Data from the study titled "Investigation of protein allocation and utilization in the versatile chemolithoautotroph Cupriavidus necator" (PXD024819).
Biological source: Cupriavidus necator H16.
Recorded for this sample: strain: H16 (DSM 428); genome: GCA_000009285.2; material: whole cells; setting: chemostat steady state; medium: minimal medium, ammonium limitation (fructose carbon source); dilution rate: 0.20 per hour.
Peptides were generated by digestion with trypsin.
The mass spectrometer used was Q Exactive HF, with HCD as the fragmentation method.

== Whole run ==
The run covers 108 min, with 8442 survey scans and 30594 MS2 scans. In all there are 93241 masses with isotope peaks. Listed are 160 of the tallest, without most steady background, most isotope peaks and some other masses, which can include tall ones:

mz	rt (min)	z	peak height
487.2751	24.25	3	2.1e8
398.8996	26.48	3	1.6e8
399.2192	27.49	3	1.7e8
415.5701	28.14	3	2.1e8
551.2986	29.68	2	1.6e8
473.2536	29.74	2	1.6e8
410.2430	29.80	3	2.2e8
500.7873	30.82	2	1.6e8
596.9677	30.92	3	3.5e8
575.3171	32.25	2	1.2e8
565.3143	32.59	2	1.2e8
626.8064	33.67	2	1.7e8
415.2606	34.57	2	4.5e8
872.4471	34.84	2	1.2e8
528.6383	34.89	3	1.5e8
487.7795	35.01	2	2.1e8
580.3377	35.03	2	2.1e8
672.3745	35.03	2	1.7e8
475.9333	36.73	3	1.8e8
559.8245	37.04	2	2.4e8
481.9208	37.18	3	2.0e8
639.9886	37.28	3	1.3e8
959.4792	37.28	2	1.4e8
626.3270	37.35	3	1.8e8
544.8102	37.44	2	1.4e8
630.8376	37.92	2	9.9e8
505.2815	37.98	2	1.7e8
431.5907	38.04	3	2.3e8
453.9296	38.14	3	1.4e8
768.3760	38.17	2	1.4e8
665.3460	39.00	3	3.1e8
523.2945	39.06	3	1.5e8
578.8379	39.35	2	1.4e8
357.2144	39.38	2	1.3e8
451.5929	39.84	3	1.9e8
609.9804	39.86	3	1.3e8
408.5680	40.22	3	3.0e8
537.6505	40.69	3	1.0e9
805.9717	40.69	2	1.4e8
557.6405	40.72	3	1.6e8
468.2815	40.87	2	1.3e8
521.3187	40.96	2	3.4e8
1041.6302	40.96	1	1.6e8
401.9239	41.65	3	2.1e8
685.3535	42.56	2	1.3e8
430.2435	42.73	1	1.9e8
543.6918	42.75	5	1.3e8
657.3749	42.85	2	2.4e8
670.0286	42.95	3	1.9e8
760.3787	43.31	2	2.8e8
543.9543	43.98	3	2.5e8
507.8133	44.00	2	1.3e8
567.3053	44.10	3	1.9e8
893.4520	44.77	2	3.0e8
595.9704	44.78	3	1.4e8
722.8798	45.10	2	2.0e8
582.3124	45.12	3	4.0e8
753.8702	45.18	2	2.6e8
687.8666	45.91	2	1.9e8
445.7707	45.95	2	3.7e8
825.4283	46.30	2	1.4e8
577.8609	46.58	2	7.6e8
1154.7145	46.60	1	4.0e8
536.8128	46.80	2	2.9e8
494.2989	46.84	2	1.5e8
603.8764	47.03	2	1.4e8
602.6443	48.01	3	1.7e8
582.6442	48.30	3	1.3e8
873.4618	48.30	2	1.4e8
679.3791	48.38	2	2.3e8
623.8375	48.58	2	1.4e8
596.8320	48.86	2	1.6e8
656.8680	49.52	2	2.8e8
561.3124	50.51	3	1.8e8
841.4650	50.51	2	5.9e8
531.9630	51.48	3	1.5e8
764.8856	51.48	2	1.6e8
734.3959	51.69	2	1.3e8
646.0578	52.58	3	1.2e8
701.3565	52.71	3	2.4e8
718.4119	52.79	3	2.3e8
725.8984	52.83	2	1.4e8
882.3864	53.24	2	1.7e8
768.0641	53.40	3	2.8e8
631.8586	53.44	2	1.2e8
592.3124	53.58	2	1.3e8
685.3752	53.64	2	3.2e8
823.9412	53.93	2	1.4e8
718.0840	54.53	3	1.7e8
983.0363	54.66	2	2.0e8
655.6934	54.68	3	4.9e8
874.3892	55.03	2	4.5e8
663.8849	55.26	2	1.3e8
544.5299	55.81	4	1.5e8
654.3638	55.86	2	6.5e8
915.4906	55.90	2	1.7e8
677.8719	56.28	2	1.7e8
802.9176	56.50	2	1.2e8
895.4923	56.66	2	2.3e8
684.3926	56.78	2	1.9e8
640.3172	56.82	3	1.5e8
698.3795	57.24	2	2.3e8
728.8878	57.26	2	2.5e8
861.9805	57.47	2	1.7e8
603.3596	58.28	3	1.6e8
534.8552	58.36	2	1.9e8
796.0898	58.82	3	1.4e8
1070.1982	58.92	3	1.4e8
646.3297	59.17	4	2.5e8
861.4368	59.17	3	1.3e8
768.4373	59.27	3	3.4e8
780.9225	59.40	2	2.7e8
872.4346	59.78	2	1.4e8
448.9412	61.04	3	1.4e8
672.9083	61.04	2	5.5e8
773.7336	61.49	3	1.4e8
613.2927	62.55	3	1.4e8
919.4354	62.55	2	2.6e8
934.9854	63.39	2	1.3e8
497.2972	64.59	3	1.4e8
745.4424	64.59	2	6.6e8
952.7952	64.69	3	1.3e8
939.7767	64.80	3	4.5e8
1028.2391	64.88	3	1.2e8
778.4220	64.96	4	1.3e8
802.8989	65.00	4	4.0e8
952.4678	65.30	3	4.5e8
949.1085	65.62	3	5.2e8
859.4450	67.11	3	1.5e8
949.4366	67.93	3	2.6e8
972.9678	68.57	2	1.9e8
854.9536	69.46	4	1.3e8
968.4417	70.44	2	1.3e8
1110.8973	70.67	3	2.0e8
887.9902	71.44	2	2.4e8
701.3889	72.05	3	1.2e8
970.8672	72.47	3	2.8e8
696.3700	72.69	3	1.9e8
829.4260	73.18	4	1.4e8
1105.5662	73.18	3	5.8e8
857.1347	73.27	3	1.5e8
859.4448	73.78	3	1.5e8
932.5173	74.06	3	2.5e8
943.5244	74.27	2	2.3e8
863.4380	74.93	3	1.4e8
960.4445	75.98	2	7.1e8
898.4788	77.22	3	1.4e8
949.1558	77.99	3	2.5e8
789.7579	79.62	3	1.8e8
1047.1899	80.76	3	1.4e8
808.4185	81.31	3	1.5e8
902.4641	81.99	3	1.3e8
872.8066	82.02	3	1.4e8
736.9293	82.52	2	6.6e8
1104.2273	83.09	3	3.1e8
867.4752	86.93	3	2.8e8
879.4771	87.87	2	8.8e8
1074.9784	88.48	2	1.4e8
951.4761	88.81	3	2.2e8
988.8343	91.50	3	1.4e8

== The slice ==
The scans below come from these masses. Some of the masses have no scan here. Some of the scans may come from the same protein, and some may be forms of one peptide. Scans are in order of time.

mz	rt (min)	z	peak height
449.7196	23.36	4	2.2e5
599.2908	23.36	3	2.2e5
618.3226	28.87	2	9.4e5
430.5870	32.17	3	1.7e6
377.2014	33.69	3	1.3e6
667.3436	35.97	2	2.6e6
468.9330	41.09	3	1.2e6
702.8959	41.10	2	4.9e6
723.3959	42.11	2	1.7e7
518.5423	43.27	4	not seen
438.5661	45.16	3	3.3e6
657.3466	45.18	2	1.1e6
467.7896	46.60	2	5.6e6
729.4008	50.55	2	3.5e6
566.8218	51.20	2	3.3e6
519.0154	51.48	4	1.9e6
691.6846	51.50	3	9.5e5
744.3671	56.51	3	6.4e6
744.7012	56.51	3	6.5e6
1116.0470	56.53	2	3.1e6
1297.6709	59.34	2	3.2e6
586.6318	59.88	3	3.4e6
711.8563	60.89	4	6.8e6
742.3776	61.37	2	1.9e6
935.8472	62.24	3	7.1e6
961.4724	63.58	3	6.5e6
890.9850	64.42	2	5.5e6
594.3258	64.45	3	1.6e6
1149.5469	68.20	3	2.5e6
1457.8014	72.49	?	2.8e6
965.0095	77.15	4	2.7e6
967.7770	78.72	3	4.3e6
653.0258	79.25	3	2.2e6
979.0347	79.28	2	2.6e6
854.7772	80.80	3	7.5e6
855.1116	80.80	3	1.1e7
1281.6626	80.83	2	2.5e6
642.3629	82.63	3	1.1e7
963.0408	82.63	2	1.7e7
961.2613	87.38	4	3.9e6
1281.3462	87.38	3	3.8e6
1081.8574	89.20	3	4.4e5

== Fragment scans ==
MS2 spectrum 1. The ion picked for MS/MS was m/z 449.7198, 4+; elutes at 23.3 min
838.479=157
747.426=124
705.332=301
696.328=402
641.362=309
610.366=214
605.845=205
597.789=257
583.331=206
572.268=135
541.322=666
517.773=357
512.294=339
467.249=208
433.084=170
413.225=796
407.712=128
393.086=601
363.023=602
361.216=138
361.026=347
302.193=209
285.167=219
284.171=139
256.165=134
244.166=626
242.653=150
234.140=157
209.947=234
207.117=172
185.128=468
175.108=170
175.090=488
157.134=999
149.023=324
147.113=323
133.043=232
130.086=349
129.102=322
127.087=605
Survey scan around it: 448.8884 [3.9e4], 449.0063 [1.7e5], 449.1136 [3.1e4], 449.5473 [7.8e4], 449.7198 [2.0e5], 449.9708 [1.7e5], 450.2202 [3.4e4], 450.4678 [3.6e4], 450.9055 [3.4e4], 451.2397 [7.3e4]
Interpreted peaks: 157.134: a2, 185.128: b2, 696.328: y14-H2O 2+, 517.773: y10 2+, 130.086: y1-NH3, 147.113: y1, 129.102: y1-H2O, 705.332: y14 2+, 597.789: y11 2+, 133.043: imm. C(cam), 610.366: y6, 467.249: y9 2+, 284.171: y2, 256.165: b3, 747.426: y7
Ranking:
#1 ALAMGGTC[Carbamidomethyl]TGEHGVGLHK | very high
Protein: D-lactate dehydrogenase (cytochrome) (dld, Q0K755)

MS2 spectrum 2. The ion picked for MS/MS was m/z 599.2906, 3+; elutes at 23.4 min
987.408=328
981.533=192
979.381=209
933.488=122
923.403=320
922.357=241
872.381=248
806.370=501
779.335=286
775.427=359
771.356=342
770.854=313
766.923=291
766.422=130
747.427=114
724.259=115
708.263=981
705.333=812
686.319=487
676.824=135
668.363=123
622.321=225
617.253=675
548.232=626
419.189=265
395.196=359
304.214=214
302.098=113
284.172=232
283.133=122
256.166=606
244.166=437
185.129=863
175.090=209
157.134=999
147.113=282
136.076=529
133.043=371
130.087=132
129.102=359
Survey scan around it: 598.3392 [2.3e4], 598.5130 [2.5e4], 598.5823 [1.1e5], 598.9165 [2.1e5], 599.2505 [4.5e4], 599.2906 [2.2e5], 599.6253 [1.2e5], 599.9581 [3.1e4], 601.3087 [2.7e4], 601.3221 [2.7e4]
Same neutral mass as scan 1, in a different charge state and at about the same time. Shared peaks include that scan's b2, b3, y1, y2, y7 and y14 2+.
Interpreted peaks: 157.134: a2, 185.129: b2, 705.333: y14 2+, 256.166: b3, 806.370: y16 2+, 133.043: imm. C(cam), 129.102: y1-H2O, 771.356: y15 2+ 13C, 770.854: y15 2+, 147.113: y1, 284.172: y2, 676.824: y13 2+, 130.087: y1-NH3, 933.488: y9, 747.427: y7
Ranking:
#1 ALAMGGTC[Carbamidomethyl]TGEHGVGLHK | high
Protein: D-lactate dehydrogenase (cytochrome) (dld, Q0K755)
Apparently also in the isolation window: RMMEC[Carbamidomethyl]VDGEYQTM[Oxidation]K (3+), giving 395.196: y3, 419.189: b3, 548.232: b4, 686.319: y5, 708.263: b5, 872.381: y7, 922.357: b7, 979.381: b8, 987.408: y8

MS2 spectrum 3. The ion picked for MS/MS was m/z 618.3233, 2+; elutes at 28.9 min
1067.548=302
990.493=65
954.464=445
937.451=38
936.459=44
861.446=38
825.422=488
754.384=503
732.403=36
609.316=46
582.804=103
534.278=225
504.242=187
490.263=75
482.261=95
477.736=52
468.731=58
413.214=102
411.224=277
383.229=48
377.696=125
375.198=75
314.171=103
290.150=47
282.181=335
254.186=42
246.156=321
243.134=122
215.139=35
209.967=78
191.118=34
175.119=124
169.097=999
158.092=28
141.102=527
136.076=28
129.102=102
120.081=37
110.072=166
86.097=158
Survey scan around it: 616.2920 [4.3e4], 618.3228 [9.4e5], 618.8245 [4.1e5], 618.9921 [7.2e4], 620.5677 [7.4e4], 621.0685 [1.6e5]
Interpreted peaks: 246.156: y2, 504.242: y4, 86.097: imm. L/I, 175.119: y1, 375.198: y3, 990.493: b8, 609.316: prec-H2O 2+, 861.446: b7, 732.403: b6, 158.092: y1-NH3
Ranking:
#1 RILTM[Oxidation]TEEAR | low
Protein: LysR family transcriptional regulator (BJN34_14890, A0A1U9UR90), if the peptide is right

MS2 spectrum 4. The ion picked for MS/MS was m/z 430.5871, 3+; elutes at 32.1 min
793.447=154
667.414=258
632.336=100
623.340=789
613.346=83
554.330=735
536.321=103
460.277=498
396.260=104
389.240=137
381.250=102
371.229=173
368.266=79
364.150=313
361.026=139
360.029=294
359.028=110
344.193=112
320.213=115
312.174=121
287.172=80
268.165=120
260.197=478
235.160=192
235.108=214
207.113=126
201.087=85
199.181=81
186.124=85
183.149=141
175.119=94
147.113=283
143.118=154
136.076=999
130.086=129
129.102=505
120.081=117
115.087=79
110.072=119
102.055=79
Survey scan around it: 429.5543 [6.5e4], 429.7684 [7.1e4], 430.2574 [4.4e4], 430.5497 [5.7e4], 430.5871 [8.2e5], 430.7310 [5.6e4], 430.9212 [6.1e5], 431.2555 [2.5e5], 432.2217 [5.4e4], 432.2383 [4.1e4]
Interpreted peaks: 136.076: imm. Y, 623.340: y5, 554.330: b6, 129.102: y1-H2O, 460.277: y4, 260.197: y2, 364.150: int(YAE), 147.113: y1, 667.414: b7, 235.108: int(YA), 371.229: y3-H2O, 793.447: y7, 389.240: y3, 130.086: y1-NH3, 207.113: int(YA-CO), 312.174: y5 2+, 268.165: int(PIG), 396.260: int(GKPI), 536.321: b6-H2O, 381.250: int(PIGI), 186.124: int(GK), 201.087: int(AE), 287.172: b3, 102.055: imm. E
Ranking:
#1 TGKPIGIYAELK | very high
Protein: glycerophosphodiester phosphodiesterase (gdpD, Q0KEC2)

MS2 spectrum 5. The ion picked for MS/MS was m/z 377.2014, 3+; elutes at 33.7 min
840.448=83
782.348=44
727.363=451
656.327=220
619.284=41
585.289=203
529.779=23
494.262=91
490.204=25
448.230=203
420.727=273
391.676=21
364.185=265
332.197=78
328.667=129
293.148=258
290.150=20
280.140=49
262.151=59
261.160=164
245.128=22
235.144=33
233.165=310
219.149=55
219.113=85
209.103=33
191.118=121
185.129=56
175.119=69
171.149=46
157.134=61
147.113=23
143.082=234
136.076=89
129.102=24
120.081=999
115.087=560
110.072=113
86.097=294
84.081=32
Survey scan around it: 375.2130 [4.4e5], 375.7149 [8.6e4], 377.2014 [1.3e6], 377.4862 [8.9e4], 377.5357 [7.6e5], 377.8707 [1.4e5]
Interpreted peaks: 120.081: imm. F, 115.087: a2, 727.363: y6, 233.165: int(FL-CO), 86.097: imm. L/I, 420.727: y7 2+, 364.185: y6 2+, 293.148: y4 2+, 143.082: b2, 656.327: y5, 448.230: y3, 585.289: y4, 261.160: int(FL), 328.667: y5 2+, 191.118: int(AF-CO), 110.072: imm. H, 494.262: y8 2+, 219.113: int(AF), 840.448: y7, 332.197: int(AFL), 175.119: y1, 157.134: int(LA-CO), 262.151: y2, 185.129: int(LA), 280.140: int(AAH), 209.103: int(AH), 529.779: y9 2+, 245.128: y2-NH3, 290.150: b3
Ranking:
#1 AAFLAAHWSR | very high
Protein: Predicted hydrolase or acyltransferase (Alpha/beta hydrolase superfamily) (H16_A1198, Q0KCD2)

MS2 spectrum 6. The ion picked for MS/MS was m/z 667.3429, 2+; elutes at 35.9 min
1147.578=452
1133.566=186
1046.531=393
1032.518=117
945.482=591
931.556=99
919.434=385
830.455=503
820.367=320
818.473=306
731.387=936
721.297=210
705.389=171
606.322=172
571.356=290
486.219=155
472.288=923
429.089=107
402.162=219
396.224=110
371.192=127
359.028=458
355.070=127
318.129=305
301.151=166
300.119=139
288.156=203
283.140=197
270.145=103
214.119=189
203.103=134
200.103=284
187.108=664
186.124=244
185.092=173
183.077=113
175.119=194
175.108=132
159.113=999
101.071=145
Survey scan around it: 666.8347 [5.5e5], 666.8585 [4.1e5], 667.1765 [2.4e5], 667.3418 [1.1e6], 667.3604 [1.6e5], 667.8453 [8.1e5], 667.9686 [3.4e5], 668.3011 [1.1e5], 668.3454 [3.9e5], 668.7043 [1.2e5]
Interpreted peaks: 159.113: a2, 731.387: y6, 472.288: y4, 187.108: b2, 945.482: y8, 830.455: y7, 1147.578: y10, 1046.531: y9, 318.129: int(TTD), 571.356: y5, 288.156: b3, 175.119: y1, 185.092: int(TT-H2O), 486.219: b5-H2O, 300.119: int(TTD-H2O), 203.103: int(TT), 175.108: int(TT-CO), 371.192: b4-H2O, 270.145: b3-H2O
Ranking:
#1 SVTTDVC[Carbamidomethyl]VPISR | very high
Protein: D-lactate dehydrogenase (cytochrome) (dld, Q0K755)

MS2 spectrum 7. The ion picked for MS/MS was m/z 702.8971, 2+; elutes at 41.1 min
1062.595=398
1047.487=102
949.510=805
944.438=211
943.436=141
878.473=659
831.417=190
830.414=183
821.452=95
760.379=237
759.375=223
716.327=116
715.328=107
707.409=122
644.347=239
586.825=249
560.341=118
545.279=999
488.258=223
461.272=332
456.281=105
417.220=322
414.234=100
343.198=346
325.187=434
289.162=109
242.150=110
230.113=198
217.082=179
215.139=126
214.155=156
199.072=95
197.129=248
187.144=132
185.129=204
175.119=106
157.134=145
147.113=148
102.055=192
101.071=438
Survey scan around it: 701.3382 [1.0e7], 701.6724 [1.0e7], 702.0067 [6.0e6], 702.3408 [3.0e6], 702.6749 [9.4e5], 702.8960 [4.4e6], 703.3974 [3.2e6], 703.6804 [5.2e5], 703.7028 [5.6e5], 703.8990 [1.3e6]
Interpreted peaks: 949.510: y9, 878.473: y8, 101.071: imm. Q, 325.187: b3-H2O, 1062.595: y10, 343.198: b3, 461.272: y4, 586.825: y11-H2O 2+, 197.129: b2-H2O, 230.113: int(TQ), 214.155: int(QL-CO), 147.113: y1, 187.144: a2, 215.139: b2, 707.409: y6, 560.341: y5, 242.150: int(QL), 456.281: b4, 414.234: int(TQLA), 821.452: y7
Ranking:
#1 LTQLAGNFVSQVK | very high
Protein: Phosphocarrier protein HPr (phbH, P23537)
Apparently also in the isolation window: IAEEGGSALDLSEADVGAGAGGR (3+), giving 175.119: y1, 185.129: b2, 289.162: y3, 417.220: y5, 488.258: y6, 545.279: y7, 644.347: y8, 715.328: b8, 759.375: y9, 830.414: y10, 943.436: b10

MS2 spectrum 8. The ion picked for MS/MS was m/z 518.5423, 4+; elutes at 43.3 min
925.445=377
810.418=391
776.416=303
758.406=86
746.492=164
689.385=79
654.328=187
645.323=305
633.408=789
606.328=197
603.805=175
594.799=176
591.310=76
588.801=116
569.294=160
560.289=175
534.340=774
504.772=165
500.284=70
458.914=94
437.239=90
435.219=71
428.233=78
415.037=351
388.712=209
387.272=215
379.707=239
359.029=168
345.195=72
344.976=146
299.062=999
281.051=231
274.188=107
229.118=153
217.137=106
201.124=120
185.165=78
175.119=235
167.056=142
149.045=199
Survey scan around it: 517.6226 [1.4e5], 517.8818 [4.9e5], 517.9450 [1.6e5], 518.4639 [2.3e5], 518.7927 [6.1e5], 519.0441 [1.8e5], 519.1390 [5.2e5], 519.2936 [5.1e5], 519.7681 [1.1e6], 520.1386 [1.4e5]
Interpreted peaks: 633.408: y5, 534.340: y4, 776.416: b7, 379.707: b7-H2O 2+, 175.119: y1, 387.272: y3, 388.712: b7 2+, 654.328: b12-H2O 2+, 603.805: b11-H2O 2+, 560.289: b10-H2O 2+, 746.492: y6, 569.294: b10 2+, 274.188: y2, 437.239: b8 2+, 758.406: b7-H2O, 689.385: b6, 428.233: b8-H2O 2+, 345.195: b6 2+
Ranking:
#1 RLPHNASPYTSTIVFLVR | very high
Protein: Sulfate-binding protein (cysP, Q0K9H7)

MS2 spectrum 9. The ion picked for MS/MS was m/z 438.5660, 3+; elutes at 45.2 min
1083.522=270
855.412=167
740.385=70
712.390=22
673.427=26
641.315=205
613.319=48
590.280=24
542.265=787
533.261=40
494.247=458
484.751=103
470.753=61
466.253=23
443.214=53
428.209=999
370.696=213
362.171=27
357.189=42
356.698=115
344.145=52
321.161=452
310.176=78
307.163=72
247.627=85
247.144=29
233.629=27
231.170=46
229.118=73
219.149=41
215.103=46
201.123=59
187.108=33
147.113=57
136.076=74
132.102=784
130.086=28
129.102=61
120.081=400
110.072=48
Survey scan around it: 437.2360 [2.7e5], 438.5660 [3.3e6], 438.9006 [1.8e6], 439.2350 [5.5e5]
Interpreted peaks: 428.209: b7 2+, 542.265: b9 2+, 132.102: y1, 494.247: b4, 321.161: b5 2+, 120.081: imm. F, 1083.522: b9, 370.696: b6 2+, 641.315: b5, 855.412: b7, 484.751: b8 2+, 247.627: b4 2+, 229.118: int(DL), 740.385: b6, 201.123: int(DL-CO), 443.214: int(VDLD), 344.145: int(DLD), 110.072: imm. H, 613.319: a5, 231.170: y2, 215.103: int(VD), 357.189: b3, 219.149: int(FV-CO), 533.261: b9-H2O 2+, 187.108: int(VD-CO), 247.144: int(FV), 362.171: int(FVD), 466.253: a4, 712.390: a6
Ranking:
#1 RAEHFVDLDVL | very high
Protein: DUF4936 family protein (H16_A1566, Q0KBC3)

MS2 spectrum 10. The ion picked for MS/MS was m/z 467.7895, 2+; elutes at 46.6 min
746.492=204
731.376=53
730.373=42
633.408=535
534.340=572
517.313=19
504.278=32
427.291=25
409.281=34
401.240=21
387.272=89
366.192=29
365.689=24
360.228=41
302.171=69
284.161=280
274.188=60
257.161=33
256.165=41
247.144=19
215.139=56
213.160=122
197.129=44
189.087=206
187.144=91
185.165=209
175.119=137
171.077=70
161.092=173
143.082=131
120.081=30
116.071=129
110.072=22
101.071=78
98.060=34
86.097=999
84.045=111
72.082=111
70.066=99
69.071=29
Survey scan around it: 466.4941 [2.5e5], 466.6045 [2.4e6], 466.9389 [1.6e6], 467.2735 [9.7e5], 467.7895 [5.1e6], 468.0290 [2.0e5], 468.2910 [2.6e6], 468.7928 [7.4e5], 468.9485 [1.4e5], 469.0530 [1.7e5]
Against scan 8, the neutral mass is about 1136.58 Da lighter. The peaks in common include that scan's y1, y2, y3, y4, y5 and y6.
Interpreted peaks: 86.097: imm. L/I, 534.340: y4, 633.408: y5, 284.161: b3-H2O, 185.165: int(IV-CO), 189.087: b2, 746.492: y6, 161.092: a2, 175.119: y1, 213.160: int(IV), 72.082: imm. V, 187.144: int(TI-CO), 387.272: y3, 171.077: b2-H2O, 302.171: b3, 274.188: y2, 215.139: int(TI), 197.129: int(TI-H2O), 360.228: int(IVF), 257.161: y2-NH3, 120.081: imm. F, 401.240: b4, 247.144: int(VF), 517.313: y4-NH3
Ranking:
#1 STIVFLVR | very high
Protein: Sulfate-binding protein (cysP, Q0K9H7)

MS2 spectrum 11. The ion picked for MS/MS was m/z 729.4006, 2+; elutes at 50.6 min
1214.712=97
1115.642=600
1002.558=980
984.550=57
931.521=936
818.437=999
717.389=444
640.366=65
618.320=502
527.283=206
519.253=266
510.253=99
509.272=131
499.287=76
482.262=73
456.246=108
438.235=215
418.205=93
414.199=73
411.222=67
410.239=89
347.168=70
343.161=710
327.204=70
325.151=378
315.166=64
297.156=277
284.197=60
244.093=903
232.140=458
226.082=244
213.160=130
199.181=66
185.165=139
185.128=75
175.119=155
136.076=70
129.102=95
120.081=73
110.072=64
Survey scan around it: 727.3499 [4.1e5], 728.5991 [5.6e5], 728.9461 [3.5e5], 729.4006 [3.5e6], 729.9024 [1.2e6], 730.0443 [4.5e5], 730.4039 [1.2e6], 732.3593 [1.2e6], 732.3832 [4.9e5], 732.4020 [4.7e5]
Interpreted peaks: 818.437: y8, 1002.558: y10, 931.521: y9, 244.093: b2, 343.161: b3, 1115.642: y11, 618.320: y6, 232.140: y2, 717.389: y7, 325.151: b3-H2O, 519.253: y5, 226.082: b2-H2O, 438.235: b4-H2O, 527.283: b5, 175.119: y1, 185.165: int(VL-CO), 509.272: b5-H2O, 213.160: int(VL), 456.246: b4, 510.253: b5-NH3, 1214.712: y12, 418.205: y4, 499.287: a5, 185.128: int(LA), 347.168: y3, 327.204: int(NVL), 640.366: b6, 315.166: a3, 284.197: int(VLA), 984.550: y10-H2O
Ranking:
#1 ENVLALTVVTADGR | very high
Protein: D-lactate dehydrogenase (cytochrome) (dld, Q0K755)

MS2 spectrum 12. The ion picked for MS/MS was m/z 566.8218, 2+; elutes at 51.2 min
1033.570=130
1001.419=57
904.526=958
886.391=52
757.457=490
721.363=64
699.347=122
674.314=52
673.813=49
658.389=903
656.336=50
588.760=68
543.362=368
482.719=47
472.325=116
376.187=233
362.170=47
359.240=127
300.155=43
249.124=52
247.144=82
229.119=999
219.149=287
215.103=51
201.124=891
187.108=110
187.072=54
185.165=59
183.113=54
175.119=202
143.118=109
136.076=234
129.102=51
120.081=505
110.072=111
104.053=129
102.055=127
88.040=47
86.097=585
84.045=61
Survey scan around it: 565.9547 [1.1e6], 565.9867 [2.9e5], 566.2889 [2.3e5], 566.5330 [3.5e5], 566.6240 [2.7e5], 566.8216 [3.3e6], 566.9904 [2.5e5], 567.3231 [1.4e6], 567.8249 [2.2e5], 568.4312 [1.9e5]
Interpreted peaks: 229.119: b2, 904.526: y8, 658.389: y6, 201.124: a2, 86.097: imm. L/I, 120.081: imm. F, 757.457: y7, 543.362: y5, 219.149: int(FV-CO), 376.187: b3, 175.119: y1, 1033.570: y9, 102.055: imm. E, 359.240: y3, 472.325: y4, 187.108: int(VD-CO), 247.144: int(FV), 84.045: imm. E-H2O, 187.072: int(DA), 215.103: int(VD), 88.040: imm. D, 362.170: int(FVD), 300.155: int(DAL)
Ranking:
#1 VEFVDALAIR | very high
Protein: D-lactate dehydrogenase (cytochrome) (dld, Q0K755)

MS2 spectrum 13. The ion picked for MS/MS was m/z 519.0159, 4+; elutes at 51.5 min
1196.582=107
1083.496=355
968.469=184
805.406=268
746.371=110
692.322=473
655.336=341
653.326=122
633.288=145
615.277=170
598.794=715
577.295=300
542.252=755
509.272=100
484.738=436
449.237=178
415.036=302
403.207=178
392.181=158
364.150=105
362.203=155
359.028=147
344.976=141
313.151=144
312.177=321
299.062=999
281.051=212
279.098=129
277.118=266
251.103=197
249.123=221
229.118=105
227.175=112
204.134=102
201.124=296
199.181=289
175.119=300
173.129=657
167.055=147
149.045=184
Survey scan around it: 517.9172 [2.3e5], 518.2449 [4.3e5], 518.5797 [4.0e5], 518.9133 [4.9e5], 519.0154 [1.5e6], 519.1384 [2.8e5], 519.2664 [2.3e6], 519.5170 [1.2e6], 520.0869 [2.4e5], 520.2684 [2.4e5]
Interpreted peaks: 542.252: y8 2+, 598.794: y9 2+, 173.129: a2, 692.322: y5, 484.738: y7 2+, 1083.496: y8, 655.336: y10 2+, 312.177: y2, 175.119: y1, 577.295: y4, 201.124: b2, 199.181: int(II-CO), 805.406: y6, 277.118: int(FE), 249.123: int(FE-CO), 251.103: int(DY-CO), 968.469: y7, 403.207: y6 2+, 449.237: y3, 392.181: int(IDY), 633.288: b6-H2O, 279.098: int(DY), 227.175: int(II), 746.371: b7-H2O, 1196.582: y9, 229.118: int(ID), 364.150: int(FES)
Ranking:
#1 TVFESSIIIDYLDQHHR | very high
Protein: Glutathione S-transferase (H16_B2514, Q0JY78)

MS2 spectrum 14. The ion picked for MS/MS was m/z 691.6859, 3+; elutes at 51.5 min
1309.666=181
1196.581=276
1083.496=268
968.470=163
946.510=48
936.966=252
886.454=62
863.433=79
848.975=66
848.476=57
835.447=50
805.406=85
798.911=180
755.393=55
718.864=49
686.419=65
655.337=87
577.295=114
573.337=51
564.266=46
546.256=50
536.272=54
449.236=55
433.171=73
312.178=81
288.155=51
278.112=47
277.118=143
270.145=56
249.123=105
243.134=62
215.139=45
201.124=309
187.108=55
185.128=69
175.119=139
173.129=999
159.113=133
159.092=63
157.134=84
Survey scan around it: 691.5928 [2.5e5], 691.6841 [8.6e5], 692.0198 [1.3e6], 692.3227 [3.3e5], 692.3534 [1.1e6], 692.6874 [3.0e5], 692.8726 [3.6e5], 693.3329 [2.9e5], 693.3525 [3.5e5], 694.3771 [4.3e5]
Same neutral mass as scan 13, in a different charge state and at about the same time. The peaks in common include scan 13's y2, y3, y4, y6, y7, y8, y9 and y10 2+.
Interpreted peaks: 173.129: a2, 201.124: b2, 1196.581: y9, 1083.496: y8, 936.966: y15 2+, 1309.666: y10, 798.911: y13 2+, 968.470: y7, 277.118: int(FE), 175.119: y1, 577.295: y4, 249.123: int(FE-CO), 655.337: y10 2+, 805.406: y6, 312.178: y2, 863.433: y14 2+, 270.145: int(SSI-H2O), 449.236: y3, 755.393: y12 2+, 536.272: a5, 288.155: int(SSI), 546.256: b5-H2O, 564.266: b5
Ranking:
#1 TVFESSIIIDYLDQHHR | very high
Protein: Glutathione S-transferase (H16_B2514, Q0JY78)

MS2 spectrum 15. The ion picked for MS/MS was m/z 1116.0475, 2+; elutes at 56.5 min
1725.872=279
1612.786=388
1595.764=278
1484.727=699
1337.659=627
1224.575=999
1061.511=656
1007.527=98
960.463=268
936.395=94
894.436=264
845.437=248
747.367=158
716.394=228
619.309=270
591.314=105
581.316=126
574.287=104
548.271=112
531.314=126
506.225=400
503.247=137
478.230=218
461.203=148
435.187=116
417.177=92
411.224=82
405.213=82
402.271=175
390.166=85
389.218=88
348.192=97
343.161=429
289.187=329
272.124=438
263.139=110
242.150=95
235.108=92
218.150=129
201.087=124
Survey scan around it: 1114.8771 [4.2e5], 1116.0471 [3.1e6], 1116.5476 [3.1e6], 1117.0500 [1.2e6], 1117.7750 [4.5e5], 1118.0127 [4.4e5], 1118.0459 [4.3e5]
Interpreted peaks: 1224.575: y11, 1484.727: y13, 1061.511: y10, 1337.659: y12, 272.124: b3, 343.161: b4, 506.225: b5, 1612.786: y14, 289.187: y3, 1725.872: y15, 1595.764: y14-NH3, 619.309: b6, 960.463: y9, 894.436: b8, 845.437: y8, 716.394: y7, 478.230: a5, 402.271: y4, 747.367: b7, 218.150: y2, 531.314: y5, 201.087: int(AE), 435.187: int(AEAY), 591.314: a6, 1007.527: b9, 348.192: int(AYL), 242.150: int(LQ), 235.108: int(AY), 389.218: int(LQF), 405.213: int(YLQ)
Ranking:
#1 AAEAYLQFLYTDEGQEIAAK | very high
Protein: Sulfate-binding protein (cysP, Q0K9H7)

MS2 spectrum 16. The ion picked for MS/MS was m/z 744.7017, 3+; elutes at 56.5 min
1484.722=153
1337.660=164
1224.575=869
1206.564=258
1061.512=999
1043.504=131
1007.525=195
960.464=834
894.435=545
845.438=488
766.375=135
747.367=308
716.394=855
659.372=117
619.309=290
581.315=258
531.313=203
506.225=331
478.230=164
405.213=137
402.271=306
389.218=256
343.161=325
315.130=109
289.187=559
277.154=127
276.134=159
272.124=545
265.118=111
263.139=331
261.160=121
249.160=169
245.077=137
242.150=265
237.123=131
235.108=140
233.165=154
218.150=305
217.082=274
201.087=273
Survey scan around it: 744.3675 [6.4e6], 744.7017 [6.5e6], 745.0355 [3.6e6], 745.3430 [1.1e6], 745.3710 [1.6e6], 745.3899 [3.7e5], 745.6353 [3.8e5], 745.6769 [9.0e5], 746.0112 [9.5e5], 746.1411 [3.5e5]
Interpreted peaks: 1061.512: y10, 1224.575: y11, 716.394: y7, 960.464: y9, 289.187: y3, 272.124: b3, 894.435: b8, 845.438: y8, 506.225: b5, 343.161: b4, 747.367: b7, 402.271: y4, 218.150: y2, 619.309: b6, 217.082: int(TD), 201.087: int(AE), 242.150: int(LQ), 1206.564: y11-H2O, 389.218: int(LQF), 531.313: y5, 1007.525: b9, 249.160: int(YL-CO), 478.230: a5, 1337.660: y12, 276.134: int(QF), 233.165: int(FL-CO), 1484.722: y13, 235.108: int(AY), 245.077: int(DE), 405.213: int(YLQ), 237.123: int(YT-CO), 1043.504: y10-H2O, 277.154: int(YL), 261.160: int(FL), 659.372: y6, 265.118: int(YT), 315.130: int(EGQ)
Ranking:
#1 AAEAYLQFLYTDEGQEIAAK isolated at M+1 | very high
Protein: Sulfate-binding protein (cysP, Q0K9H7)

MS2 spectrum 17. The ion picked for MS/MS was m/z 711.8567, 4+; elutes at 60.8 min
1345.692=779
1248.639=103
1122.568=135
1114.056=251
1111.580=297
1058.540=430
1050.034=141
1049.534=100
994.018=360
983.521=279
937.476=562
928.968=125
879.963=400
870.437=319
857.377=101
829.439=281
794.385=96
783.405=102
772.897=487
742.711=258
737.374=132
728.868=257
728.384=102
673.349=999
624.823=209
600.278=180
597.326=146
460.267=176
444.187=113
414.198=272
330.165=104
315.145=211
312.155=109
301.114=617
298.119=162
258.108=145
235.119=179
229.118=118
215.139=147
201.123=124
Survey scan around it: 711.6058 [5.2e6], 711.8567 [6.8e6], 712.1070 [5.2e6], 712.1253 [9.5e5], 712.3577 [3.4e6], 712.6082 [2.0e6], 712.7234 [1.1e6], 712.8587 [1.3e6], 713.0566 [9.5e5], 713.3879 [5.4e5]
Interpreted peaks: -
Ranking: no confident match

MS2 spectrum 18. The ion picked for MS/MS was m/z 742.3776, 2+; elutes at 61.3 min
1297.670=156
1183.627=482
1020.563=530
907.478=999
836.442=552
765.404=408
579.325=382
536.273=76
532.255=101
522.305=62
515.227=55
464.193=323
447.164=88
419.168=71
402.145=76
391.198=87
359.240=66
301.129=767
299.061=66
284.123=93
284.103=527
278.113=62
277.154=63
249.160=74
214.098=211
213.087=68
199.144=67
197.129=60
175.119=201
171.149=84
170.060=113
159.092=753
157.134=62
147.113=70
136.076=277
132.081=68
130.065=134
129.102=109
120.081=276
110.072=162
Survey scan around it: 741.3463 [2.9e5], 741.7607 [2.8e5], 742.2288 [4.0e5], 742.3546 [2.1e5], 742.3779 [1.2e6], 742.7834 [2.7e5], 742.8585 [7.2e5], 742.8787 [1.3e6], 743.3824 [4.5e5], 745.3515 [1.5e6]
Interpreted peaks: 907.478: y8, 301.129: b2, 159.092: imm. W, 836.442: y7, 1020.563: y9, 284.103: b2-NH3, 1183.627: y10, 765.404: y6, 579.325: y5, 464.193: b3, 136.076: imm. Y, 175.119: y1, 1297.670: y11, 447.164: b3-NH3, 391.198: int(NYL), 249.160: int(YL-CO), 359.240: y3, 277.154: int(YL), 522.305: y4, 278.113: int(NY)
Ranking:
#1 WNYLAAWGYALR | very high
Protein: Sulfate-binding protein (cysP, Q0K9H7)

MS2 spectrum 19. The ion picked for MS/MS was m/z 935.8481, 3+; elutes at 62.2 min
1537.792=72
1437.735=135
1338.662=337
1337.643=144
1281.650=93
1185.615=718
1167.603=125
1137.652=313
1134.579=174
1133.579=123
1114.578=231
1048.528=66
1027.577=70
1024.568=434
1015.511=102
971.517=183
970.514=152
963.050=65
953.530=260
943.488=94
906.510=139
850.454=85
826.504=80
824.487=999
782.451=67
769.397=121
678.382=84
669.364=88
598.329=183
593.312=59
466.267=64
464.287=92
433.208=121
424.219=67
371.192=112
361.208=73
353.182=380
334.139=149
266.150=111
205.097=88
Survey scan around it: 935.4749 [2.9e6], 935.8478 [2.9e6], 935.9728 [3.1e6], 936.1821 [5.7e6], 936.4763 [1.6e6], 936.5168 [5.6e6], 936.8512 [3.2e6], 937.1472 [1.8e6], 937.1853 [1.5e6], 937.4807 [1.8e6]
Interpreted peaks: 824.487: y8, 1185.615: b11, 1024.568: y10, 1137.652: y11, 953.530: y9, 1114.578: b10, 1167.603: b11-H2O, 371.192: int(PSVS), 1015.511: b9, 464.287: int(PPVAV), 361.208: y3, 1537.792: b15-H2O, 593.312: b11 2+
Ranking:
#1 ELGPDKFDIVAPSVSILAEPPVAVVDK | high
Protein: Sulfate-binding protein (cysP, Q0K9H7)

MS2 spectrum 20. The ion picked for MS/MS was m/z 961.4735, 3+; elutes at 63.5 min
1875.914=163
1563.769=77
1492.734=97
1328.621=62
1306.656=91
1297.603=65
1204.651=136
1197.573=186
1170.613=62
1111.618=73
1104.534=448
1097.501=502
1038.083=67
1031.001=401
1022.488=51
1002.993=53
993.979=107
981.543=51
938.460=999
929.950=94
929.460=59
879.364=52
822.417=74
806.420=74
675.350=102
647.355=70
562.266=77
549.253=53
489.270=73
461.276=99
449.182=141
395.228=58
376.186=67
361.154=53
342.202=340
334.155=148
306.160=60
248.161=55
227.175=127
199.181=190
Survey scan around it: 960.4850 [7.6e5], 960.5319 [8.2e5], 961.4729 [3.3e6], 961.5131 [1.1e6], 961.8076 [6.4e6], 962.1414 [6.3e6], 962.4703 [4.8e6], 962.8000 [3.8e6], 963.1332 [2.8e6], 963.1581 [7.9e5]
Interpreted peaks: 938.460: y16 2+, 1031.001: y18 2+, 342.202: b3, 199.181: a2, 1197.573: y20 2+, 1875.914: y16, 334.155: int(FW), 449.182: int(DFW), 227.175: b2, 993.979: y17-NH3 2+, 675.350: b5, 461.276: a4, 1492.734: y11, 929.950: y16-NH3 2+, 1306.656: y10, 562.266: int(LDFW), 1563.769: y12, 806.420: y6, 822.417: b6, 489.270: b4, 647.355: a5, 376.186: int(LDF), 1328.621: y22 2+, 306.160: int(FW-CO), 929.460: y16-H2O 2+, 395.228: y3, 248.161: y2, 1022.488: y18-NH3 2+
Ranking:
#1 LLDFWFGQPGSAAWNTERPQWFTK | very high
Protein: DUF924 domain-containing protein (H16_A1024, Q0KCV5)

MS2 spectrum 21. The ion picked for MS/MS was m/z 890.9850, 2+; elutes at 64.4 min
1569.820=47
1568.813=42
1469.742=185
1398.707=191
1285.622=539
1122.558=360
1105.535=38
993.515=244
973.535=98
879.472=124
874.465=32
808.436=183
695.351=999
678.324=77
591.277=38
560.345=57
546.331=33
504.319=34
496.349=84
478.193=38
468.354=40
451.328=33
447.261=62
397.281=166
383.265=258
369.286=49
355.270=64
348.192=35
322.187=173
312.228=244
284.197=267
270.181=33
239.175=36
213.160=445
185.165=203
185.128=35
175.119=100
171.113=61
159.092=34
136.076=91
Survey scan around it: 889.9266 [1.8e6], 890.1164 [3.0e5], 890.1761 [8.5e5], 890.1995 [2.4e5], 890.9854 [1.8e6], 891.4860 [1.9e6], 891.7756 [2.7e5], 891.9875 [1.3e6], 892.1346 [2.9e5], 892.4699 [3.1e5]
Interpreted peaks: 695.351: y5, 1285.622: y10, 213.160: b2, 1122.558: y9, 284.197: int(LVA), 383.265: b4, 312.228: b3, 993.515: y8, 185.165: a2, 1398.707: y11, 1469.742: y12, 808.436: y6, 322.187: y2, 397.281: int(LVAL), 879.472: y7, 175.119: y1, 973.535: b9, 136.076: imm. Y, 496.349: b5, 678.324: y5-NH3, 355.270: a4, 447.261: int(VALY), 171.113: int(VA), 1569.820: y13 13C, 1568.813: y13, 468.354: a5, 478.193: int(YENA), 1105.535: y9-NH3, 185.128: int(AL), 348.192: int(ALY)
Ranking:
#1 VLVALYENAIPFEFR | very high
Protein: Glutathione S-transferase (H16_B2514, Q0JY78)

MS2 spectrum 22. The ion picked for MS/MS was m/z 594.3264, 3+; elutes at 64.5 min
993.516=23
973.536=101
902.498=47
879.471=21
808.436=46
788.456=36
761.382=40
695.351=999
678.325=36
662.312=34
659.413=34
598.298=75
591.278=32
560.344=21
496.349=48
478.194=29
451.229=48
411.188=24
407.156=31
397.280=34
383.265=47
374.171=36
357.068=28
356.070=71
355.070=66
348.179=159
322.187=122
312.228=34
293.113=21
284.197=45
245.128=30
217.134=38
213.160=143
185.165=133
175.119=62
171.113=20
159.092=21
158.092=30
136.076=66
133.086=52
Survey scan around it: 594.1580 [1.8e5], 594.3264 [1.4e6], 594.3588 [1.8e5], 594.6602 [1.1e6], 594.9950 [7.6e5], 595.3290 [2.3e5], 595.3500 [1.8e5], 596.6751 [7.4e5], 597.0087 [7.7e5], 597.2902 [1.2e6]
The same neutral mass as scan 21, at another charge and at about the same time. Shared peaks include scan 21's b5, b9, y1, y2, y5, y6, y7 and y8.
Interpreted peaks: 695.351: y5, 348.179: y5 2+, 213.160: b2, 185.165: a2, 322.187: y2, 973.536: b9, 598.298: y4, 136.076: imm. Y, 175.119: y1, 496.349: b5, 451.229: y3, 383.265: b4, 902.498: b8, 808.436: y6, 284.197: int(LVA), 217.134: int(PF-CO), 374.171: int(PFE), 788.456: b7, 678.325: y5-NH3, 659.413: b6, 397.280: int(LVAL), 312.228: b3, 407.156: int(YEN), 245.128: int(PF), 158.092: y1-NH3, 478.194: int(YENA), 993.516: y8, 293.113: int(YE), 879.471: y7, 171.113: int(VA)
Ranking:
#1 VLVALYENAIPFEFR | very high
Protein: Glutathione S-transferase (H16_B2514, Q0JY78)

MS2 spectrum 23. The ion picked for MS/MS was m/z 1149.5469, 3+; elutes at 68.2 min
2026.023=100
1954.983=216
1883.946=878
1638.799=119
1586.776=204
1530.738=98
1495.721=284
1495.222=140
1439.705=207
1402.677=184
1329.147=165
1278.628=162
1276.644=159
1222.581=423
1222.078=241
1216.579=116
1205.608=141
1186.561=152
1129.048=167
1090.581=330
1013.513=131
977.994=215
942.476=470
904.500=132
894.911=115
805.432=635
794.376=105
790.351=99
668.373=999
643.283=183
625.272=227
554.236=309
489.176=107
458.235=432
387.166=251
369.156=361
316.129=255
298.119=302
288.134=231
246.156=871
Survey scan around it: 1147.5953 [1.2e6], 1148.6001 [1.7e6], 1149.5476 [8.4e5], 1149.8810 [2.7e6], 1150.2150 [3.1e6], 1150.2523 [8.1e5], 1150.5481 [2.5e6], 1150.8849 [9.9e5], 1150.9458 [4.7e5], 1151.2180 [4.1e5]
Interpreted peaks: 668.373: y6, 1883.946: y16, 246.156: y2, 805.432: y7, 942.476: y16 2+, 458.235: y4, 1222.581: y22 2+ 13C, 369.156: b3-H2O, 1090.581: y9, 554.236: b6-H2O, 298.119: b2-H2O, 316.129: b2, 387.166: b3, 1222.078: y22 2+, 288.134: a2, 625.272: b7-H2O, 1954.983: y17, 977.994: y17 2+, 1439.705: y12, 1586.776: y13, 1402.677: y25 2+, 643.283: b7, 1129.048: y20 2+, 1329.147: y24 2+, 1278.628: y23 2+, 1276.644: y11, 1186.561: y21 2+, 1205.608: y10, 904.500: y8, 1013.513: y18 2+, 2026.023: y18, 790.351: b8, 1530.738: y29 2+
Ranking:
#1 EWAAGGAFTLADC[Carbamidomethyl]AAAPSLFYADWVHPIPDAR | very high
Protein: Glutathione S-transferase (H16_B2514, Q0JY78)

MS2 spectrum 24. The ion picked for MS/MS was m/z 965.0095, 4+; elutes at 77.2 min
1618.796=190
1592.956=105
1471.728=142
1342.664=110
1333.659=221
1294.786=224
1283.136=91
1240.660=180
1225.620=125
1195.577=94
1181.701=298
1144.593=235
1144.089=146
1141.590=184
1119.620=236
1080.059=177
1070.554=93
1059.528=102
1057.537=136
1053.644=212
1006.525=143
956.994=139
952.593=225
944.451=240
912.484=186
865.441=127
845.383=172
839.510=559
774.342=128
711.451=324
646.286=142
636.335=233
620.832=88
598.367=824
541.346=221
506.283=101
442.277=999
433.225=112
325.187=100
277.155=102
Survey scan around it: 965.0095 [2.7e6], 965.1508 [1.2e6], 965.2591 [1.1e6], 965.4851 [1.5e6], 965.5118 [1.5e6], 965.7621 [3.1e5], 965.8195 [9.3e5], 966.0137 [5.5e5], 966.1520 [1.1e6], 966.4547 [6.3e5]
Interpreted peaks: 442.277: y4, 598.367: y6, 839.510: y8, 711.451: y7, 1181.701: y11, 1119.620: y22 2+, 636.335: int(PQPEAI), 952.593: y9, 1294.786: y12, 541.346: y5, 1053.644: y10, 1618.796: b15, 912.484: b8, 1141.590: b11, 1240.660: b12, 1471.728: b14, 1592.956: y15, 277.155: b2, 1070.554: b10
Ranking:
#1 LYPQPEAISAAVC[Carbamidomethyl]AFPSM[Oxidation]GSAVQAVIQTIQLGVPVAR isolated at M+1 | high
Protein: D-lactate dehydrogenase (cytochrome) (dld, Q0K755)

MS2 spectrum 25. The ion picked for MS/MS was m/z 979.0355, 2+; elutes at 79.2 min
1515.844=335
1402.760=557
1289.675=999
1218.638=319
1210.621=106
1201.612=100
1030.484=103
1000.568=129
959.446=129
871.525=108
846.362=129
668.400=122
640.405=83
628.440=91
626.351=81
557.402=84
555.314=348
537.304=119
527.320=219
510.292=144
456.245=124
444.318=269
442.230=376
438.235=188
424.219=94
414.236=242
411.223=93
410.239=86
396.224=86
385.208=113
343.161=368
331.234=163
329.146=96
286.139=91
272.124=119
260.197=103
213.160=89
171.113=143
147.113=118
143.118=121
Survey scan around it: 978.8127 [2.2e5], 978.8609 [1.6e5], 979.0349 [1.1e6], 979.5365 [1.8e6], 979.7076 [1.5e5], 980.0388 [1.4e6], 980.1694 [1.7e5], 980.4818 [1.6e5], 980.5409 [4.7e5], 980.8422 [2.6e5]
Interpreted peaks: 1289.675: y11, 1402.760: y12, 442.230: b5, 343.161: b4, 555.314: b6, 1515.844: y13, 1218.638: y10, 444.318: y4, 414.236: a5, 527.320: a6, 331.234: y3, 171.113: b2, 1000.568: y9, 668.400: b7, 143.118: a2, 272.124: int(GDV), 537.304: b6-H2O, 147.113: y1, 385.208: int(LGDV), 871.525: y8, 260.197: y2, 1201.612: y10-NH3, 424.219: b5-H2O, 628.440: y6, 286.139: int(LGD), 213.160: int(VL), 557.402: y5, 640.405: a7
Ranking:
#1 GLGDVLIAW[Dioxidation]ENEAILAIK | high
Protein: Sulfate-binding protein (cysP, Q0K9H7)

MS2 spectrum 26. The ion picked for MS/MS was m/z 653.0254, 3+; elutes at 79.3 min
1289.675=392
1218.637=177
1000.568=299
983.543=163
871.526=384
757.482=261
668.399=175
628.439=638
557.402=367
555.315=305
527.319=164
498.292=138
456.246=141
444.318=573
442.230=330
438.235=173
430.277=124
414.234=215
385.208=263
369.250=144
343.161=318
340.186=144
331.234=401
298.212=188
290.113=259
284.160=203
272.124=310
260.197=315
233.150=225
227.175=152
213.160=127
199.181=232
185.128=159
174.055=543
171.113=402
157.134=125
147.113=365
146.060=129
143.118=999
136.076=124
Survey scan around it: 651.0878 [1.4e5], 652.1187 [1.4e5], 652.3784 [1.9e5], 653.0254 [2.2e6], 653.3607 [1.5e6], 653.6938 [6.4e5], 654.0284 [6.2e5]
Same neutral mass as scan 25, at another charge and at about the same time. The peaks in common include that scan's y3, y4, y5, y6, y8, y9, y10 and y11.
Interpreted peaks: 143.118: a2, 628.439: y6, 444.318: y4, 171.113: b2, 331.234: y3, 1289.675: y11, 871.526: y8, 557.402: y5, 147.113: y1, 442.230: b5, 343.161: b4, 260.197: y2, 272.124: int(GDV), 555.315: b6, 1000.568: y9, 385.208: int(LGDV), 757.482: y7, 290.113: int(AW[Dioxidation]), 199.181: int(LI-CO), 414.234: a5, 298.212: int(LIA), 1218.637: y10, 668.399: b7, 527.319: a6, 983.543: y9-NH3, 185.128: int(IA), 227.175: int(LI), 369.250: int(AILA), 213.160: int(VL), 157.134: int(IA-CO)
Ranking:
#1 GLGDVLIAW[Dioxidation]ENEAILAIK | high
Protein: Sulfate-binding protein (cysP, Q0K9H7)

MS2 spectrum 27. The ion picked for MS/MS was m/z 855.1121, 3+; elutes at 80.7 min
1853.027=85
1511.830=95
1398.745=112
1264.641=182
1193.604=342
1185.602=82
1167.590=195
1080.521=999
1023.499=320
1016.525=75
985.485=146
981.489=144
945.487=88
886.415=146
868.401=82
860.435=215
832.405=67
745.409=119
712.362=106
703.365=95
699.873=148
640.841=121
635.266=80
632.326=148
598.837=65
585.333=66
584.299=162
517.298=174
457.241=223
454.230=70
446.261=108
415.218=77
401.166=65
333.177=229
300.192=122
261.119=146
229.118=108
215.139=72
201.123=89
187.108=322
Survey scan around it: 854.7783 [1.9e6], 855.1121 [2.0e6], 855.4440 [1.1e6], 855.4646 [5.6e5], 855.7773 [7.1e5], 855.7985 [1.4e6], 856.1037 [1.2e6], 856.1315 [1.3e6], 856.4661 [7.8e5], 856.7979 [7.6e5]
Interpreted peaks: 1080.521: y10, 1193.604: y11, 187.108: b2, 1023.499: y9, 333.177: y3, 860.435: y8, 1167.590: b12-H2O, 1264.641: y12, 517.298: y5, 632.326: y6, 886.415: b9, 985.485: b10, 300.192: b3, 745.409: y7, 446.261: y4, 229.118: int(ID), 201.123: int(VT), 868.401: b9-H2O, 1185.602: b12, 415.218: b4, 215.139: int(TL), 454.230: b5-H2O, 401.166: int(DGLD)
Ranking:
#1 SVIDGLDADVVTLALGYDIDAIADK isolated at M+1 | very high
Protein: Sulfate-binding protein (cysP, Q0K9H7)

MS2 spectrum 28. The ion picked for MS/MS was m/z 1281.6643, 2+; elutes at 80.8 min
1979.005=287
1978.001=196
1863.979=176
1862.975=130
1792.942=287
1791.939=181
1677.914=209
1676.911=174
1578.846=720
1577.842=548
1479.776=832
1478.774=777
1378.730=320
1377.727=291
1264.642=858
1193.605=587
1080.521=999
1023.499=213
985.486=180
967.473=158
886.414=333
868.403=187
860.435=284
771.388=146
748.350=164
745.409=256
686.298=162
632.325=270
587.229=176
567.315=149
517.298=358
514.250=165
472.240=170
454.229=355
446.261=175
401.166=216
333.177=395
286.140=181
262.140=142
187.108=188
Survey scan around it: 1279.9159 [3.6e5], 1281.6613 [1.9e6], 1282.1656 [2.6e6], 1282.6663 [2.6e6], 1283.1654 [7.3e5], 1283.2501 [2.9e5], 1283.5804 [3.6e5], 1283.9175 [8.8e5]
Interpreted peaks: 1080.521: y10, 1264.642: y12, 1479.776: y14 13C, 1478.774: y14, 1578.846: y15 13C, 1193.605: y11, 1577.842: y15, 333.177: y3, 517.298: y5, 454.229: b5-H2O, 886.414: b9, 1378.730: y13 13C, 1377.727: y13, 1792.942: y17 13C, 1979.005: y19 13C, 860.435: y8, 632.325: y6, 745.409: y7, 401.166: int(DGLD), 1023.499: y9, 1677.914: y16 13C, 1978.001: y19, 187.108: b2, 868.403: b9-H2O, 286.140: int(IDG), 1791.939: y17, 985.486: b10, 1863.979: y18 13C, 446.261: y4, 1676.911: y16, 472.240: b5, 967.473: b10-H2O, 567.315: b6-H2O, 771.388: b8, 262.140: y2, 1862.975: y18
Ranking:
#1 SVIDGLDADVVTLALGYDIDAIADK | very high
Protein: Sulfate-binding protein (cysP, Q0K9H7)

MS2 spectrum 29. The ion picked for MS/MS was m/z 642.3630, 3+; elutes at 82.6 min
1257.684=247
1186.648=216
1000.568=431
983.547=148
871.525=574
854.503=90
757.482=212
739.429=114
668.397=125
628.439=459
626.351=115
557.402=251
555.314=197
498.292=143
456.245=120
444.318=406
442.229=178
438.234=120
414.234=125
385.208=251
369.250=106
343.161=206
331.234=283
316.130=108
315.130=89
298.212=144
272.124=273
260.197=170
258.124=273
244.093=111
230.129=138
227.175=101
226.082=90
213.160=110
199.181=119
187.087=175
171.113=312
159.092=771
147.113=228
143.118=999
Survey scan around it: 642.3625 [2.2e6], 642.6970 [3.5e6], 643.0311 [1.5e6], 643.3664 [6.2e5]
Relative to scan 26, the neutral mass is about 31.99 Da lighter. The peaks in common include that scan's y2, y3, y4, y5, y6, y7, y8 and y9. Shifted by that mass: that scan's y10 to 1186.648, y11 to 1257.684.
Interpreted peaks: 143.118: a2, 159.092: imm. W, 871.525: y8, 628.439: y6, 1000.568: y9, 444.318: y4, 171.113: b2, 331.234: y3, 258.124: int(AW), 272.124: int(GDV), 557.402: y5, 385.208: int(LGDV), 1257.684: y11, 147.113: y1, 1186.648: y10, 757.482: y7, 343.161: b4, 555.314: b6, 442.229: b5, 260.197: y2, 983.547: y9-NH3, 298.212: int(LIA), 230.129: int(AW-CO), 414.234: a5, 668.397: b7, 199.181: int(LI-CO), 739.429: b8, 244.093: int(EN), 213.160: int(VL), 316.130: int(WE), 369.250: int(AILA), 227.175: int(LI), 854.503: y8-NH3, 226.082: int(EN-H2O), 315.130: int(NEA)
Ranking:
#1 GLGDVLIAWENEAILAIK | very high
Protein: Sulfate-binding protein (cysP, Q0K9H7)

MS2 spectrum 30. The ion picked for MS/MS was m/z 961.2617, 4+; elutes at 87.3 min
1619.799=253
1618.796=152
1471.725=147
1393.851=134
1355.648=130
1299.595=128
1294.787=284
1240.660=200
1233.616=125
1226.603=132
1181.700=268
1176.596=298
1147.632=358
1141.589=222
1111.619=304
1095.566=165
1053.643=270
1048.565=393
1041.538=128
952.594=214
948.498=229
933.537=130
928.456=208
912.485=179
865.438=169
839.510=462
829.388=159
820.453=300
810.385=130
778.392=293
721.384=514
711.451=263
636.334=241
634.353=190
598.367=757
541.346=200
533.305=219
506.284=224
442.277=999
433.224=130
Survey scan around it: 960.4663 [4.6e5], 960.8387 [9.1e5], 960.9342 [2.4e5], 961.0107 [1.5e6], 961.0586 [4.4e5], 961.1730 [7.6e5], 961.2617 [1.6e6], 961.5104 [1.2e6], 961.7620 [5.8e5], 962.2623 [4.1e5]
Interpreted peaks: 442.277: y4, 598.367: y6, 839.510: y8, 1111.619: y22 2+, 1294.787: y12, 1053.643: y10, 1181.700: y11, 711.451: y7, 1619.799: b15 13C, 636.334: int(PQPEAI), 1141.589: b11, 952.594: y9, 541.346: y5, 1240.660: b12, 912.485: b8, 1618.796: b15, 1471.725: b14, 1393.851: y13
Ranking:
#1 LYPQPEAISAAVC[Carbamidomethyl]AFPSMGSAVQAVIQTIQLGVPVAR isolated at M+2 | high
Protein: D-lactate dehydrogenase (cytochrome) (dld, Q0K755)

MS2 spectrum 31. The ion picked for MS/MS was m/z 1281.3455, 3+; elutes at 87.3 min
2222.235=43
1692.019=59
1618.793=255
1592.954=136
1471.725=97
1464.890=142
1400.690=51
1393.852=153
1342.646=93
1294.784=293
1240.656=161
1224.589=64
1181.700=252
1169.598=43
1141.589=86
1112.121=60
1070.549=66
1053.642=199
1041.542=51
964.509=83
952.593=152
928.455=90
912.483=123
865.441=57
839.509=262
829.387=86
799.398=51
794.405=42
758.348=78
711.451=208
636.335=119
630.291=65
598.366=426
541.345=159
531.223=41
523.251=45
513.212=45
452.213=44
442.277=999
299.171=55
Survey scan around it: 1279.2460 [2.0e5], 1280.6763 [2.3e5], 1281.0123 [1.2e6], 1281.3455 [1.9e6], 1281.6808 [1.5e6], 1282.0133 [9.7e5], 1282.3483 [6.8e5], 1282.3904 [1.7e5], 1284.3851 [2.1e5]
Interpreted peaks: 442.277: y4, 598.366: y6, 1294.784: y12, 839.509: y8, 1618.793: b15, 1181.700: y11, 711.451: y7, 1053.642: y10, 1240.656: b12, 541.345: y5, 1393.852: y13, 952.593: y9, 1464.890: y14, 1592.954: y15, 912.483: b8, 636.335: int(PQPEAI), 1471.725: b14, 1141.589: b11, 1070.549: b10, 1692.019: y16, 299.171: int(AVQ), 799.398: b7, 1400.690: b13, 523.251: int(PQPEA), 452.213: int(PQPE), 2222.235: y22, 531.223: int(PSMGSA)
Ranking:
#1 LYPQPEAISAAVC[Carbamidomethyl]AFPSMGSAVQAVIQTIQLGVPVAR isolated at M+2 | very high
Protein: D-lactate dehydrogenase (cytochrome) (dld, Q0K755)

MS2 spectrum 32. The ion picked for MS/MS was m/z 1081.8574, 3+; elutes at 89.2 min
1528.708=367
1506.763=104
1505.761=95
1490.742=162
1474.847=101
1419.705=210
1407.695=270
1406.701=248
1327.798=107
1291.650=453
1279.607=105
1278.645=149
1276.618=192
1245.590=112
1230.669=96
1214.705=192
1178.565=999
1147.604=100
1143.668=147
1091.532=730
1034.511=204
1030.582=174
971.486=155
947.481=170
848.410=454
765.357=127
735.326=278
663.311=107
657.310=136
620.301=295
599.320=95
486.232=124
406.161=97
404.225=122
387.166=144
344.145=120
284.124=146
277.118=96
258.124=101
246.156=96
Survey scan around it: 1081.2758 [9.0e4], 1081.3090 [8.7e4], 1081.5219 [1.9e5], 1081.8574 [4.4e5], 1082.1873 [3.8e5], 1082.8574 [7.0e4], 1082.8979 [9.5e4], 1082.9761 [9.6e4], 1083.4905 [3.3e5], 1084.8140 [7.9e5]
Interpreted peaks: -
Ranking: unassigned

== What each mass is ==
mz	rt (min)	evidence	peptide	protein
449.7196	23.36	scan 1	ALAMGGTC[Carbamidomethyl]TGEHGVGLHK	dld
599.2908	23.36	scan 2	ALAMGGTC[Carbamidomethyl]TGEHGVGLHK	dld
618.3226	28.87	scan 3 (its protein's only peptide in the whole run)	RILTM[Oxidation]TEEAR (uncertain)	LysR family transcriptional regulator (A0A1U9UR90), if the peptide is right (rests on one peptide)
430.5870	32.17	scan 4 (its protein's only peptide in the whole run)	TGKPIGIYAELK	gdpD (rests on one peptide)
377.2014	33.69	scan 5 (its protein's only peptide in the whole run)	AAFLAAHWSR	Predicted hydrolase or acyltransferase (Alpha/beta hydrolase superfamily) (Q0KCD2) (rests on one peptide)
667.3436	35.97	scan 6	SVTTDVC[Carbamidomethyl]VPISR	dld
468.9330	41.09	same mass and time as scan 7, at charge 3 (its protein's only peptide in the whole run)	LTQLAGNFVSQVK	phbH (rests on one peptide)
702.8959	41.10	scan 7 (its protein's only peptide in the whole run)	LTQLAGNFVSQVK	phbH (rests on one peptide)
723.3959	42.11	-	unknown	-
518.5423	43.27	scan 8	RLPHNASPYTSTIVFLVR	cysP
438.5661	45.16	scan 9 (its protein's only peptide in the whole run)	RAEHFVDLDVL	DUF4936 family protein (Q0KBC3) (rests on one peptide)
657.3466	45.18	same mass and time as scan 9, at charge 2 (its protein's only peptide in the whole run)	RAEHFVDLDVL	DUF4936 family protein (Q0KBC3) (rests on one peptide)
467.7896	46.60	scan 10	STIVFLVR	cysP
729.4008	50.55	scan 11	ENVLALTVVTADGR	dld
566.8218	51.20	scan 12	VEFVDALAIR	dld
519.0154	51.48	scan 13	TVFESSIIIDYLDQHHR	Glutathione S-transferase (Q0JY78)
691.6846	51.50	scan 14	TVFESSIIIDYLDQHHR	Glutathione S-transferase (Q0JY78)
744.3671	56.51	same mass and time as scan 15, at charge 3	AAEAYLQFLYTDEGQEIAAK	cysP
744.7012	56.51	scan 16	AAEAYLQFLYTDEGQEIAAK isolated at M+1	cysP
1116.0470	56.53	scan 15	AAEAYLQFLYTDEGQEIAAK	cysP
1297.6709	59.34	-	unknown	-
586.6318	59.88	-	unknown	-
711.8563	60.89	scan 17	unknown	-
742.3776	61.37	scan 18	WNYLAAWGYALR	cysP
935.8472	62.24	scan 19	ELGPDKFDIVAPSVSILAEPPVAVVDK	cysP
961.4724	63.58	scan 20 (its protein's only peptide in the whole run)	LLDFWFGQPGSAAWNTERPQWFTK	DUF924 domain-containing protein (Q0KCV5) (rests on one peptide)
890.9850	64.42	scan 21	VLVALYENAIPFEFR	Glutathione S-transferase (Q0JY78)
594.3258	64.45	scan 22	VLVALYENAIPFEFR	Glutathione S-transferase (Q0JY78)
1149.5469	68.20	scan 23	EWAAGGAFTLADC[Carbamidomethyl]AAAPSLFYADWVHPIPDAR	Glutathione S-transferase (Q0JY78)
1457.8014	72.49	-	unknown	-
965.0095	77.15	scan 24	LYPQPEAISAAVC[Carbamidomethyl]AFPSM[Oxidation]GSAVQAVIQTIQLGVPVAR isolated at M+1	dld
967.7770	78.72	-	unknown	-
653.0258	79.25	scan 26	GLGDVLIAW[Dioxidation]ENEAILAIK	cysP
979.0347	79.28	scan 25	GLGDVLIAW[Dioxidation]ENEAILAIK	cysP
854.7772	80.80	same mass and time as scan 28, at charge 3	SVIDGLDADVVTLALGYDIDAIADK	cysP
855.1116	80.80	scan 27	SVIDGLDADVVTLALGYDIDAIADK isolated at M+1	cysP
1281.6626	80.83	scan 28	SVIDGLDADVVTLALGYDIDAIADK	cysP
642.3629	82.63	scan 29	GLGDVLIAWENEAILAIK	cysP
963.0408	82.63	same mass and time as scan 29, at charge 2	GLGDVLIAWENEAILAIK	cysP
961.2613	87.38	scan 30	LYPQPEAISAAVC[Carbamidomethyl]AFPSMGSAVQAVIQTIQLGVPVAR isolated at M+2	dld
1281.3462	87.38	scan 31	LYPQPEAISAAVC[Carbamidomethyl]AFPSMGSAVQAVIQTIQLGVPVAR isolated at M+2	dld
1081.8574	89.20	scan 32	unknown	-

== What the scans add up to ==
- Scans 1, 2, 6, 11, 12, 24, 30 and 31: 5 peptides of D-lactate dehydrogenase (cytochrome) (dld, Q0K755). These scans cover residues 172-185, 223-269, 347-358 and 416-433 of its 476 residues.
- Scans 8, 10, 15, 16, 18, 19, 25, 26, 27, 28 and 29: 7 peptides of Sulfate-binding protein (cysP, Q0K9H7). These scans cover residues 72-96, 106-123, 156-167, 205-249 and 259-278 of its 334 residues.
- Scans 13, 14, 21, 22 and 23: 3 peptides of Glutathione S-transferase (H16_B2514, Q0JY78). These scans cover residues 15-29, 60-76 and 148-179 of its 217 residues.